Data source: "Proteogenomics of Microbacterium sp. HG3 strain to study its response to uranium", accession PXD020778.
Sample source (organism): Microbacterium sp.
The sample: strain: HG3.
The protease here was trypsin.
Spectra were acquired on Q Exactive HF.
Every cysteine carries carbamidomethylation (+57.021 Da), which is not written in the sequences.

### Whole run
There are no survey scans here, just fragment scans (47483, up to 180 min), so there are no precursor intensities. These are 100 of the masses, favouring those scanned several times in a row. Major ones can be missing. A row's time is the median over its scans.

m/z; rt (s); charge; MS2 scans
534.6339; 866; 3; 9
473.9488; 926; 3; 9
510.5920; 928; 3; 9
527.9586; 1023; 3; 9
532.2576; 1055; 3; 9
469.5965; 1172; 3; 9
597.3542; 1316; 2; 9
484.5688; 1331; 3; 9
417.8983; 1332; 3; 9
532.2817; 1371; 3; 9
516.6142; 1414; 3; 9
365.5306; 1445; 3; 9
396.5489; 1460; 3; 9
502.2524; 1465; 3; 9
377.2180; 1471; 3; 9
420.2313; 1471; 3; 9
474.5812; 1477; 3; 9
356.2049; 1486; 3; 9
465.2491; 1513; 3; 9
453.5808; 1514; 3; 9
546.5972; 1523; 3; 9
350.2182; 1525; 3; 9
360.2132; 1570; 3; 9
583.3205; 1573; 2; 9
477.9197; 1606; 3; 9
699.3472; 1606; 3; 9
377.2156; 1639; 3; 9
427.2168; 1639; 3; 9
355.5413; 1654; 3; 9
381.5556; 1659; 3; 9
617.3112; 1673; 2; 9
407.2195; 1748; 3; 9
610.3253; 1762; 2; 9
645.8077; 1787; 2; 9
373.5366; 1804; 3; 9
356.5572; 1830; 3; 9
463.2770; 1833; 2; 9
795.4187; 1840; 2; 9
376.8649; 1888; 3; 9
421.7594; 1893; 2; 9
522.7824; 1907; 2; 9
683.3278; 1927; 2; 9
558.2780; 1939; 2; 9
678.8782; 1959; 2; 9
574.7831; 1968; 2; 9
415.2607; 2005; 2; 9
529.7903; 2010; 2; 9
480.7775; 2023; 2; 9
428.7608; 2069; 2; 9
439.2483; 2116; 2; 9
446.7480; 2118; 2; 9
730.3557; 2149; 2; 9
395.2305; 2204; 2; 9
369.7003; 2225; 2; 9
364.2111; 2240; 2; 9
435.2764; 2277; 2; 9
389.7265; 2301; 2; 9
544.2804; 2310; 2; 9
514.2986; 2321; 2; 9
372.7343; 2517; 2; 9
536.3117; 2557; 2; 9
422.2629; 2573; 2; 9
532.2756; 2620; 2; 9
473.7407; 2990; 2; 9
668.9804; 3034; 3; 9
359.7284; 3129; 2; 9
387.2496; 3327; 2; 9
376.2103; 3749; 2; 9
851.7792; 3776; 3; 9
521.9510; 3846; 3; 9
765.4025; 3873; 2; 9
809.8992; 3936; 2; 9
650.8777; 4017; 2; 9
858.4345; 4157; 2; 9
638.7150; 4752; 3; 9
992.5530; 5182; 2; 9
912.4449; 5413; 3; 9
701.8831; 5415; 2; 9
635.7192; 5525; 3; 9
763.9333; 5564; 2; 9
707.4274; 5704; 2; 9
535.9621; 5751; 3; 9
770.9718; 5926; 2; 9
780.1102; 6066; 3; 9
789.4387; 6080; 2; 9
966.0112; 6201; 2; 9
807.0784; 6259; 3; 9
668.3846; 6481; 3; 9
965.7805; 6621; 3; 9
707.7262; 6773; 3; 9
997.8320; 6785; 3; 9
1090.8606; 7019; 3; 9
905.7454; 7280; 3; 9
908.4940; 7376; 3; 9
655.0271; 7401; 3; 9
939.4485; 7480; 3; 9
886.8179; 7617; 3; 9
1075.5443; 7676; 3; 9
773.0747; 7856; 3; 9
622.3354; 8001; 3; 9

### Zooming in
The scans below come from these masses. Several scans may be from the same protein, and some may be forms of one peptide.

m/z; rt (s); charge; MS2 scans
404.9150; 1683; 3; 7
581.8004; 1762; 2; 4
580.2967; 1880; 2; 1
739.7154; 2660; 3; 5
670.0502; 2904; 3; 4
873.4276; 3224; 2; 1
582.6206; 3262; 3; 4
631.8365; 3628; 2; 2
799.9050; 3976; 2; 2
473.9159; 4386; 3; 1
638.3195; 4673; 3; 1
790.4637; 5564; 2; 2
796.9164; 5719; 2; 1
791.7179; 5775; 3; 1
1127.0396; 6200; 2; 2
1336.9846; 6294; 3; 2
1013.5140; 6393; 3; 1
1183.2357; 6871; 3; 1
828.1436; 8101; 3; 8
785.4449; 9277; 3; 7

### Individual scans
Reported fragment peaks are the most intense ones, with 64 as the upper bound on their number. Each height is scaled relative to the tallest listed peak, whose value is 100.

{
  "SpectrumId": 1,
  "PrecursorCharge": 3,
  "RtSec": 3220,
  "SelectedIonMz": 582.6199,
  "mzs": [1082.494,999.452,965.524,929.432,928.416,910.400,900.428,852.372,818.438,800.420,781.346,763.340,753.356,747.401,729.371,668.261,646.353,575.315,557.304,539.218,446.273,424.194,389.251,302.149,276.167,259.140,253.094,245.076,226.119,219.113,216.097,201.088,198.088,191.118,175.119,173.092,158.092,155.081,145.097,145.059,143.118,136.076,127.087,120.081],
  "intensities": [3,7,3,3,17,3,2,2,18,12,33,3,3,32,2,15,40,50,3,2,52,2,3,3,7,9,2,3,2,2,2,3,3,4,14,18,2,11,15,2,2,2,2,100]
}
Matched peaks: y1 (175.119), y2 (276.167), y3 (389.251), y4 (446.273), y5 (575.315), y6 (646.353), y7 (747.401), y8 (818.438), b2 (145.059), b3 (216.097), b5 (424.194), b6 (539.218), b7 (668.261), b8 (781.346), b9 (928.416), b10 (999.452), y1-NH3 (158.092), y2-NH3 (259.140), y5-H2O (557.304), y8-H2O (800.420), b3-H2O (198.088), b8-H2O (763.340), b9-H2O (910.400), b11-H2O (1082.494), a8 (753.356), int(AT-CO) (145.097), int(AT-H2O) (155.081), int(AT) (173.092), int(FA-CO) (191.118), int(AE) (201.088), int(FA) (219.113), int(DE) (245.076), int(HD) (253.094), imm. F (120.081)
Top hit: GSAAHDELFATAEGITR
How sure: confident
Not ruled out: nothing close

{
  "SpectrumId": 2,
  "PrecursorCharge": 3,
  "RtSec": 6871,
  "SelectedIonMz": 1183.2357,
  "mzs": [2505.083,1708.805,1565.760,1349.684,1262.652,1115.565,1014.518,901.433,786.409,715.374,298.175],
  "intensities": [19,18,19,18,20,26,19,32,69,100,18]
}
Matched peaks: y7 (715.374), y8 (786.409), y9 (901.433), y10 (1014.518), y11 (1115.565), y12 (1262.652), y13 (1349.684), int(PTV) (298.175)
Top hit: GTESGLSGGGGYAAFVMPTVAAGASSFTLDAPAGSLDR isolated at M+2
How sure: tentative
Not ruled out: nothing close

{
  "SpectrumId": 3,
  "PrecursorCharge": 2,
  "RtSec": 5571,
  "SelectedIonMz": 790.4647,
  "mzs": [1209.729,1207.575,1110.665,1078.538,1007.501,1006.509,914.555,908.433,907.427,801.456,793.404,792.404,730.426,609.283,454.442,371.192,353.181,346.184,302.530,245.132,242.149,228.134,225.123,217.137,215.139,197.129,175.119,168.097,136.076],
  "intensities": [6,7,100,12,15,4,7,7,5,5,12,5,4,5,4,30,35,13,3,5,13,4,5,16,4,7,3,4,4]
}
Matched peaks: y1 (175.119), y6 (730.426), y7 (801.456), y8 (914.555), y10 (1110.665), y11 (1209.729), b3 (371.192), b2-H2O (225.123), b3-H2O (353.181), a2 (215.139), int(VP) (197.129), int(QV) (228.134), int(LQ) (242.149)
Top hit: ELQVPVIALSQLNR
How sure: fairly confident
Not ruled out: nothing close
From: Replicative DNA helicase (MLI01_02240, A0A4Y4B393, Microbacterium maritypicum)

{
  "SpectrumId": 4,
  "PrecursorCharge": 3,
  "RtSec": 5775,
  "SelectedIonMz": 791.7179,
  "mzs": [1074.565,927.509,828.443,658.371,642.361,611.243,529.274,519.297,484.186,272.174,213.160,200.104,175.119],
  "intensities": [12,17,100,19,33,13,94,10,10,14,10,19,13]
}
Matched peaks: y1 (175.119), y5 (529.274), y6 (642.361), y7 (828.443), y8 (927.509), b2 (200.104)
Top hit: AQGWEVPDSQSNFVWLPAGER
How sure: fairly confident
Not ruled out: nothing close

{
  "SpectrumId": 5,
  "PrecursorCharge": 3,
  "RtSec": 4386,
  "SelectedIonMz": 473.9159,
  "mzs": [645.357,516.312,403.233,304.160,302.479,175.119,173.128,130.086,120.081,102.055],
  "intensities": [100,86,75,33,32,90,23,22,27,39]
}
Matched peaks: y1 (175.119), y2 (304.160), y3 (403.233), y4 (516.312), y5 (645.357), imm. E (102.055)
Top hit: SGTTSEVLELVER
How sure: fairly confident
Not ruled out: nothing close

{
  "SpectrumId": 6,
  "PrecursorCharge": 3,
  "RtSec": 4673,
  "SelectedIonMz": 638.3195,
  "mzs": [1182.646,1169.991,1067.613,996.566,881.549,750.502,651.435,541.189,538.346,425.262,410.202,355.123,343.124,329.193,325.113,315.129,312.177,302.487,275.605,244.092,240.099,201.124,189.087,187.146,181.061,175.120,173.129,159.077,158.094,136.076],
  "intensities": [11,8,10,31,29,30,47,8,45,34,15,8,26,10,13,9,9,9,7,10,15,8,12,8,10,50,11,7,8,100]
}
Matched peaks: y1 (175.120), y2 (312.177), y3 (425.262), y4 (538.346), y5 (651.435), y6 (750.502), y7 (881.549), y8 (996.566), y9 (1067.613), y10 (1182.646), y1-NH3 (158.094), b4-H2O (343.124), a2 (189.087), int(SI-CO) (173.129), int(SI) (201.124), int(QD) (244.092), int(QDA) (315.129)
Top hit: ESGSIEQDADMVILLHR
How sure: confident
Not ruled out: nothing close
From: Replicative DNA helicase (MLI01_02240, A0A4Y4B393, Microbacterium maritypicum)

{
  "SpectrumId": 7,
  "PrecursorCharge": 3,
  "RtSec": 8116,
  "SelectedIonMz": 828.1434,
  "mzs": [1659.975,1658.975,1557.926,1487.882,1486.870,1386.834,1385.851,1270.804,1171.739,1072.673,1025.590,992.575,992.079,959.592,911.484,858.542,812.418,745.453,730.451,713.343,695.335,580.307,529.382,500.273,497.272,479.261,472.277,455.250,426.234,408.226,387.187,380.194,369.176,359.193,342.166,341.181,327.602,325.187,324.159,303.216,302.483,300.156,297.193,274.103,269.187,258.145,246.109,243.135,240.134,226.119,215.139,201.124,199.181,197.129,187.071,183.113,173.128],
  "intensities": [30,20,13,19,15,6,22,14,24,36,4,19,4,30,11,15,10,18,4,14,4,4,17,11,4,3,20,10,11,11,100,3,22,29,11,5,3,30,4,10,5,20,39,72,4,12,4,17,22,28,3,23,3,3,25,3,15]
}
Matched peaks: y2 (303.216), y4 (529.382), y6 (745.453), y7 (858.542), y8 (959.592), y9 (1072.673), y10 (1171.739), y11 (1270.804), y12 (1385.851), y13 (1486.870), y14 (1557.926), y15 (1658.975), y19²⁺ (992.079), b2 (201.124), b3 (258.145), b4 (387.187), b5 (500.273), b2-H2O (183.113), b3-H2O (240.134), b4-H2O (369.176), a2 (173.128), a4 (359.193), a5 (472.277), int(GE) (187.071), int(LT-H2O) (197.129), int(LT) (215.139), int(PAG) (226.119), int(EI) (243.135), int(SGE) (274.103), int(GEI) (300.156), int(PAGV) (325.187), int(PAGVT) (426.234), int(PAGVTA) (497.272), y13 13C (1487.882), y15 13C (1659.975)
Top hit: LSGEIPAGVTATDVVLTITDLLRK
How sure: confident
Not ruled out: nothing close
From: Aconitate hydratase A (F6W70_08850, A0AAD3X587, Microbacterium maritypicum)

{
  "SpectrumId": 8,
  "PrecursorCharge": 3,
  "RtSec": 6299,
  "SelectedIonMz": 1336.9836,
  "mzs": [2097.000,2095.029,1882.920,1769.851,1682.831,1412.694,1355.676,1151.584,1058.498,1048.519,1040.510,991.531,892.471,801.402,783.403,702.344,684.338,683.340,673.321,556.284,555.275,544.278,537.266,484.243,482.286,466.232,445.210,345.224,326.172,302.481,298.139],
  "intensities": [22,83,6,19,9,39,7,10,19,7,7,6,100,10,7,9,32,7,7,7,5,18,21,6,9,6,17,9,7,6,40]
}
Matched peaks: no assignments
Top hit: not identified

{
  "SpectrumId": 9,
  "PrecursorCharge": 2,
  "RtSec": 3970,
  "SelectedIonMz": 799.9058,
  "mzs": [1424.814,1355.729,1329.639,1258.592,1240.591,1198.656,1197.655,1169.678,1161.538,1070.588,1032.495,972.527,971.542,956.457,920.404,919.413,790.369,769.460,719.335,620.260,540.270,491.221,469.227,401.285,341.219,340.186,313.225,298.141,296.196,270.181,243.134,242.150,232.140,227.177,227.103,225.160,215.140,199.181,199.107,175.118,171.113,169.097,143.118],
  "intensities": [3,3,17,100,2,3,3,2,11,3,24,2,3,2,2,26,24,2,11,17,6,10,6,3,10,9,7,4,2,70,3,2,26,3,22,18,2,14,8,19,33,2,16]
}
Matched peaks: y1 (175.118), y2 (232.140), y5 (491.221), y6 (620.260), y7 (719.335), y8 (790.369), y9 (919.413), y10 (1032.495), y11 (1161.538), y12 (1258.592), y13 (1329.639), b2 (171.113), b3 (270.181), b4 (341.219), y12-H2O (1240.591), a2 (143.118), a4 (313.225), int(AP) (169.097), int(PE-CO) (199.107), int(EI-CO) (215.140), int(PE) (227.103), int(EI) (243.134), int(APE) (298.141), int(PEI) (340.186), int(PEIE) (469.227), int(PEIEA) (540.270)
Top hit: GLVAPEIEAVESGDGR
How sure: confident
Not ruled out: nothing close

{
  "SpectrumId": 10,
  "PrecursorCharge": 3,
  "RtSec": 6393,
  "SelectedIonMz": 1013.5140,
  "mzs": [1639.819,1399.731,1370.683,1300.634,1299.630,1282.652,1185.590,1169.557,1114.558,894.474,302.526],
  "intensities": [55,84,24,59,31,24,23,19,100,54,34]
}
Matched peaks: y8 (894.474), y10 (1114.558), y11 (1185.590), y12 (1299.630), y13 (1370.683), y16 (1639.819), b14 (1399.731), b12-H2O (1169.557), b13-H2O (1282.652)
Top hit: AGGADYLHTLTSIVPTAANAGYYAGIVSER
How sure: tentative
Not ruled out: nothing close
From: Replicative DNA helicase (MLI01_02240, A0A4Y4B393, Microbacterium maritypicum), if the peptide is right

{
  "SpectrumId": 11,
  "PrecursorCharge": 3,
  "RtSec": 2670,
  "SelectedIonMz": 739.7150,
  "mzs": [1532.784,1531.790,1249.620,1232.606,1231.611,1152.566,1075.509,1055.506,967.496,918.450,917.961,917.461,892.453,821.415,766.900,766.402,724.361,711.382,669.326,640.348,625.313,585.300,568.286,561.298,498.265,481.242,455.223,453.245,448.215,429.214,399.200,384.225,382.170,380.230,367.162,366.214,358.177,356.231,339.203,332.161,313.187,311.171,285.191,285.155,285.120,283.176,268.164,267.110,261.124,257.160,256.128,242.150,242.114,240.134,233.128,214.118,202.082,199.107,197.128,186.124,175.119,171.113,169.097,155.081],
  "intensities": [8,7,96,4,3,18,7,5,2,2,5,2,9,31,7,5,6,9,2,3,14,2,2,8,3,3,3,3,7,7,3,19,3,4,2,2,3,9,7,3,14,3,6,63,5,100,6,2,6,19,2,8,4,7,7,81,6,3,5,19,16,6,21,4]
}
Matched peaks: y1 (175.119), y4 (448.215), y5 (561.298), y6 (724.361), y7 (821.415), y8 (892.453), y9 (1055.506), y10 (1152.566), y11 (1249.620), y11²⁺ (625.313), y14 (1531.790), y14²⁺ (766.402), y17²⁺ (917.461), b3 (214.118), b4 (285.155), b5 (384.225), b6 (498.265), b7 (585.300), y11-H2O (1231.611), b5-H2O (366.214), b6-NH3 (481.242), b8-NH3 (669.326), a3 (186.124), a4 (257.160), a5 (356.231), int(PG) (155.081), int(AP) (169.097), int(AV) (171.113), int(TP) (199.107), int(NS) (202.082), int(PY-CO) (233.128), int(AAV) (242.150), int(TPG) (256.128), int(PY) (261.124), int(PGK) (283.176), int(AAAV) (313.187), int(PYA) (332.161), int(PPY) (358.177), int(PGKP) (380.230), int(PPYA) (429.214), int(PGKPPY) (640.348), y14²⁺ 13C (766.900), y11-H2O 13C (1232.606), y14 13C (1532.784)
Top hit: AAAAVNSTPGKPPYAPYISADR
How sure: confident
Not ruled out: nothing close

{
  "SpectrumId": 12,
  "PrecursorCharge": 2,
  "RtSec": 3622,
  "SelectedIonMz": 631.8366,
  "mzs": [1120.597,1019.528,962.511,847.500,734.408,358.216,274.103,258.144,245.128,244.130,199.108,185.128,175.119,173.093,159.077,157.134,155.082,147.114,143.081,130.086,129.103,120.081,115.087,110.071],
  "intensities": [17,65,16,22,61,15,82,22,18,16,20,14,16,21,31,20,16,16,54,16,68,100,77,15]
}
Matched peaks: y1 (147.114), y6 (734.408), y7 (847.500), y8 (962.511), y9 (1019.528), y10 (1120.597), b2 (143.081), b3 (244.130), y1-H2O (129.103), y1-NH3 (130.086), y2-H2O (258.144), a2 (115.087), int(AT-H2O) (155.082), int(TG) (159.077), int(AT) (173.093), int(TP) (199.108), int(PF) (245.128), int(TGD) (274.103), int(PFI) (358.216), imm. F (120.081)
Top hit: AATGDLTPFIEK
How sure: confident
Not ruled out: nothing close

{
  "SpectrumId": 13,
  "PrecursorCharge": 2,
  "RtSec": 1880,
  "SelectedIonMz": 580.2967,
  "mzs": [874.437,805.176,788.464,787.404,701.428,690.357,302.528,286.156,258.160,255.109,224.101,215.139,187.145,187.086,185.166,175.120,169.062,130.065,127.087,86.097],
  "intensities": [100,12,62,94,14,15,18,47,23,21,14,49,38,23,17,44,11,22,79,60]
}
Matched peaks: y1 (175.120), y7 (690.357), y8 (787.404), y9 (874.437), b2 (286.156), a2 (258.160)
Top hit: VWSPGNTVSGR
How sure: fairly confident
Not ruled out: nothing close

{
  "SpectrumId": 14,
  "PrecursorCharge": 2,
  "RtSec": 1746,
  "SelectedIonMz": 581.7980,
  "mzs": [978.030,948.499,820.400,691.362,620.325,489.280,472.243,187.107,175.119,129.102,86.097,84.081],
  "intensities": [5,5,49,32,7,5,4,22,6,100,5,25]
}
Matched peaks: y1 (175.119), y4 (489.280), y5 (620.325), y6 (691.362), y7 (820.400), y8 (948.499), b4 (472.243), a2 (187.107), imm. K-NH3 (84.081), imm. L/I (86.097)
Top hit: DVKEAMSNLR
How sure: confident
Not ruled out: nothing close

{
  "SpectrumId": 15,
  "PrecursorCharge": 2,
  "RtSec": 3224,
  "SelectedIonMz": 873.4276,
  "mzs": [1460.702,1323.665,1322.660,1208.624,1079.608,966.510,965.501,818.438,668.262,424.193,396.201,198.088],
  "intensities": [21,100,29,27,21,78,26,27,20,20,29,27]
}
The same neutral mass as scan 1, at another charge and at about the same time. Shared peaks include scan 1's b5, b7 and y8.
Matched peaks: y8 (818.438), y9 (965.501), y12 (1322.660), b5 (424.193), b7 (668.262), b3-H2O (198.088), a5 (396.201)
Top hit: GSAAHDELFATAEGITR
How sure: fairly confident
Not ruled out: nothing close

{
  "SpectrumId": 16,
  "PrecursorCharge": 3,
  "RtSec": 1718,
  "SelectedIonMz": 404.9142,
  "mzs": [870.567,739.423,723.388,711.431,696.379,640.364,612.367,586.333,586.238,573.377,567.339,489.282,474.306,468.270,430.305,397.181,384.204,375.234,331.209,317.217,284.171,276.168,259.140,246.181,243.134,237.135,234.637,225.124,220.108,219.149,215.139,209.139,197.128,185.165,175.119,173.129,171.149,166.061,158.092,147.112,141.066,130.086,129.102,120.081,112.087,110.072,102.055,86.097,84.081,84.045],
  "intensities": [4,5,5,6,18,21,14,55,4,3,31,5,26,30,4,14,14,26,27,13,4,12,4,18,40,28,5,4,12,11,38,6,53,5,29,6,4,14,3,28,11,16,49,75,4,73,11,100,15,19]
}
Matched peaks: y1 (175.119), y2 (276.168), y3 (375.234), y4 (474.306), y5 (573.377), b6 (640.364), b7 (739.423), y1-NH3 (158.092), y2-NH3 (259.140), b3-NH3 (384.204), a6 (612.367), imm. L/I (86.097), imm. R-NH3 (112.087)
Top hit: MLRPAAVVVTR
How sure: confident
Not ruled out: nothing close
From: Protein GrpE (grpE_1, A0A4Y4B639, Microbacterium maritypicum)

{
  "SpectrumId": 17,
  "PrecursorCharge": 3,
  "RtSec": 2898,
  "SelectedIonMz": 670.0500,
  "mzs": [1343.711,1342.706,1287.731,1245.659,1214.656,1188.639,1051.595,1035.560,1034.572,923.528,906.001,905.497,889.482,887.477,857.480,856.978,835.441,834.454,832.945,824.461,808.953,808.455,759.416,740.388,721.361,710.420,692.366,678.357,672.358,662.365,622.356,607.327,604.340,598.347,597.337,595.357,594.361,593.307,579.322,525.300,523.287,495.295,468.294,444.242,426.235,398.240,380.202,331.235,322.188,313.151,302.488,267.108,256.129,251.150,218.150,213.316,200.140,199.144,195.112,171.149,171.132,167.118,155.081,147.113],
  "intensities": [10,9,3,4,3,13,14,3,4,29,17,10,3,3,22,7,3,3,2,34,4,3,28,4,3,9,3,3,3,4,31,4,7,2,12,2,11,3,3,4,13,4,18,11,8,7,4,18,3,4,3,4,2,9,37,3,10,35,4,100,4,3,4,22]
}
Matched peaks: y1 (147.113), y2 (218.150), y3 (331.235), y4 (468.294), y5 (597.337), y6 (710.420), y7 (824.461), y8 (923.528), y9 (1051.595), y10 (1188.639), y11 (1287.731), y15²⁺ (808.455), y16²⁺ (856.978), y17²⁺ (905.497), b2 (199.144), y2-H2O (200.140), y5-H2O (579.322), y9-NH3 (1034.572), b17-NH3²⁺ (887.477), a2 (171.149), int(PG) (155.081), int(PP-CO) (167.118), int(PP) (195.112), int(HL) (251.150), int(PGT) (256.129), int(EH) (267.108), int(PGTG) (313.151), int(HLA) (322.188), int(PGTGI) (426.235), int(PPGTGI) (523.287), int(PGTGIV) (525.300), y15²⁺ 13C (808.953), y17²⁺ 13C (906.001)
Top hit: VVPPGTGIVHQVNIEHLAK
How sure: confident
Not ruled out: nothing close
From: Aconitate hydratase A (F6W70_08850, A0AAD3X587, Microbacterium maritypicum)

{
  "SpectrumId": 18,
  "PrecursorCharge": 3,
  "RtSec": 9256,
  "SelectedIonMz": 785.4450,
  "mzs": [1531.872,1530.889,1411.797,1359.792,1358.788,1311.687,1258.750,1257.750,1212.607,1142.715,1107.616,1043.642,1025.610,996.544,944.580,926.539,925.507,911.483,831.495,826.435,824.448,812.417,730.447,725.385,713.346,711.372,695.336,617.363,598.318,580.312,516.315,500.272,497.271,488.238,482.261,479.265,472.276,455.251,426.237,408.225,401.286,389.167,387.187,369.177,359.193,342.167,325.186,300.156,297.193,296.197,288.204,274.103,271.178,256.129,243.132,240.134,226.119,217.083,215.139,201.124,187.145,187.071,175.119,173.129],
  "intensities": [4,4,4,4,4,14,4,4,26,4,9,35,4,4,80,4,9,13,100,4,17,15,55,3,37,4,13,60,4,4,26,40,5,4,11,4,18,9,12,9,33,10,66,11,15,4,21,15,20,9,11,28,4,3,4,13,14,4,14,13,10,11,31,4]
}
Compared with scan 7, this peptide measures about 128.10 Da lighter. Recurring here: that scan's b2, b4 and b5. Moved by the same mass: that scan's y2 to 175.119 (y1 here), y4 to 401.286 (y3 here), y6 to 617.363 (y5 here), y7 to 730.447 (y6 here), y8 to 831.495 (y7 here).
Matched peaks: y1 (175.119), y2 (288.204), y3 (401.286), y4 (516.315), y5 (617.363), y6 (730.447), y7 (831.495), y8 (944.580), y9 (1043.642), y10 (1142.715), y11 (1257.750), y12 (1358.788), y14 (1530.889), b2 (201.124), b4 (387.187), b5 (500.272), b8 (725.385), b9 (824.448), b10 (925.507), b11 (996.544), b13 (1212.607), b14 (1311.687), y2-NH3 (271.178), b3-H2O (240.134), b4-H2O (369.177), b5-H2O (482.261), a2 (173.129), a4 (359.193), a5 (472.276), int(GE) (187.071), int(LT-CO) (187.145), int(LT) (215.139), int(TD) (217.083), int(PAG) (226.119), int(EI) (243.132), int(SGE) (274.103), int(GEI) (300.156), int(PAGV) (325.186), int(TATD) (389.167), int(PAGVT) (426.237), int(PAGVTA) (497.271), y11 13C (1258.750), y12 13C (1359.792)
Top hit: LSGEIPAGVTATDVVLTITDLLR
How sure: confident
Not ruled out: nothing close
From: Aconitate hydratase A (F6W70_08850, A0AAD3X587, Microbacterium maritypicum)

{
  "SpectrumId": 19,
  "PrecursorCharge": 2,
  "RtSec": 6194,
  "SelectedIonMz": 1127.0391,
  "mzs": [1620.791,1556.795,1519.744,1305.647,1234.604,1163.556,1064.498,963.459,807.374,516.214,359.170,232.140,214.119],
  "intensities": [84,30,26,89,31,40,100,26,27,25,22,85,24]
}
Matched peaks: y2 (232.140), y7 (807.374), y9 (963.459), y10 (1064.498), y11 (1163.556), y12 (1234.604), y13 (1305.647), y15 (1519.744), y16 (1620.791), y16-CH4SO (1556.795), b5-H2O (516.214)
Top hit: EAGFEVTDVAAVTGVAEM[Oxidation]LDGR
How sure: fairly confident
Not ruled out: nothing close

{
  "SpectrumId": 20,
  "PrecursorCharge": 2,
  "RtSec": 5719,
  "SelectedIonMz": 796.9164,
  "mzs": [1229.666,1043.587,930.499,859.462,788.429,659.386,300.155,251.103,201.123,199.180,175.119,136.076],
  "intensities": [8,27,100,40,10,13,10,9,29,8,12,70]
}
Matched peaks: y1 (175.119), y7 (659.386), y8 (788.429), y9 (859.462), y10 (930.499), y11 (1043.587), y13 (1229.666), b2 (251.103), int(SL) (201.123), int(LDA) (300.155), imm. Y (136.076)
Top hit: YSLDAIAAEATAAVAR
How sure: confident
Not ruled out: nothing close

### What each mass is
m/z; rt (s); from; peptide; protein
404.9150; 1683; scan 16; MLRPAAVVVTR; Protein GrpE (A0A4Y4B639)
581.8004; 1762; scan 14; DVKEAMSNLR; -
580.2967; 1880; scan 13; VWSPGNTVSGR; -
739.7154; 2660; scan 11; AAAAVNSTPGKPPYAPYISADR; -
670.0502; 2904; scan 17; VVPPGTGIVHQVNIEHLAK; Aconitate hydratase A (A0AAD3X587)
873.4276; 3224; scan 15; GSAAHDELFATAEGITR; -
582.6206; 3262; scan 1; GSAAHDELFATAEGITR; -
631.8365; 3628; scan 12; AATGDLTPFIEK; -
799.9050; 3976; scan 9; GLVAPEIEAVESGDGR; -
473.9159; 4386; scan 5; SGTTSEVLELVER; -
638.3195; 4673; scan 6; ESGSIEQDADMVILLHR; Replicative DNA helicase (A0A4Y4B393)
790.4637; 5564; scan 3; ELQVPVIALSQLNR; Replicative DNA helicase (A0A4Y4B393)
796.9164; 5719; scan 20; YSLDAIAAEATAAVAR; -
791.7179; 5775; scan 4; AQGWEVPDSQSNFVWLPAGER; -
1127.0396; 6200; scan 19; EAGFEVTDVAAVTGVAEM[Oxidation]LDGR; -
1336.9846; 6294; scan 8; unlabelled; -
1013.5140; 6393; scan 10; AGGADYLHTLTSIVPTAANAGYYAGIVSER (uncertain); Replicative DNA helicase (A0A4Y4B393), if the peptide is right
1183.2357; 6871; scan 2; GTESGLSGGGGYAAFVMPTVAAGASSFTLDAPAGSLDR isolated at M+2 (uncertain); -
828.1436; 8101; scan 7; LSGEIPAGVTATDVVLTITDLLRK; Aconitate hydratase A (A0AAD3X587)
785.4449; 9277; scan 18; LSGEIPAGVTATDVVLTITDLLR; Aconitate hydratase A (A0AAD3X587)

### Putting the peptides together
- Scans 3 and 6: 2 peptides of Replicative DNA helicase (MLI01_02240, A0A4Y4B393, Microbacterium maritypicum). These scans cover residues 362-375 and 392-408 of its 457 residues. Scan 10 may belong here too.
- Scans 7, 17 and 18: 3 peptides of Aconitate hydratase A (F6W70_08850, A0AAD3X587, Microbacterium maritypicum). These scans cover residues 168-186 and 250-273 of its 944 residues.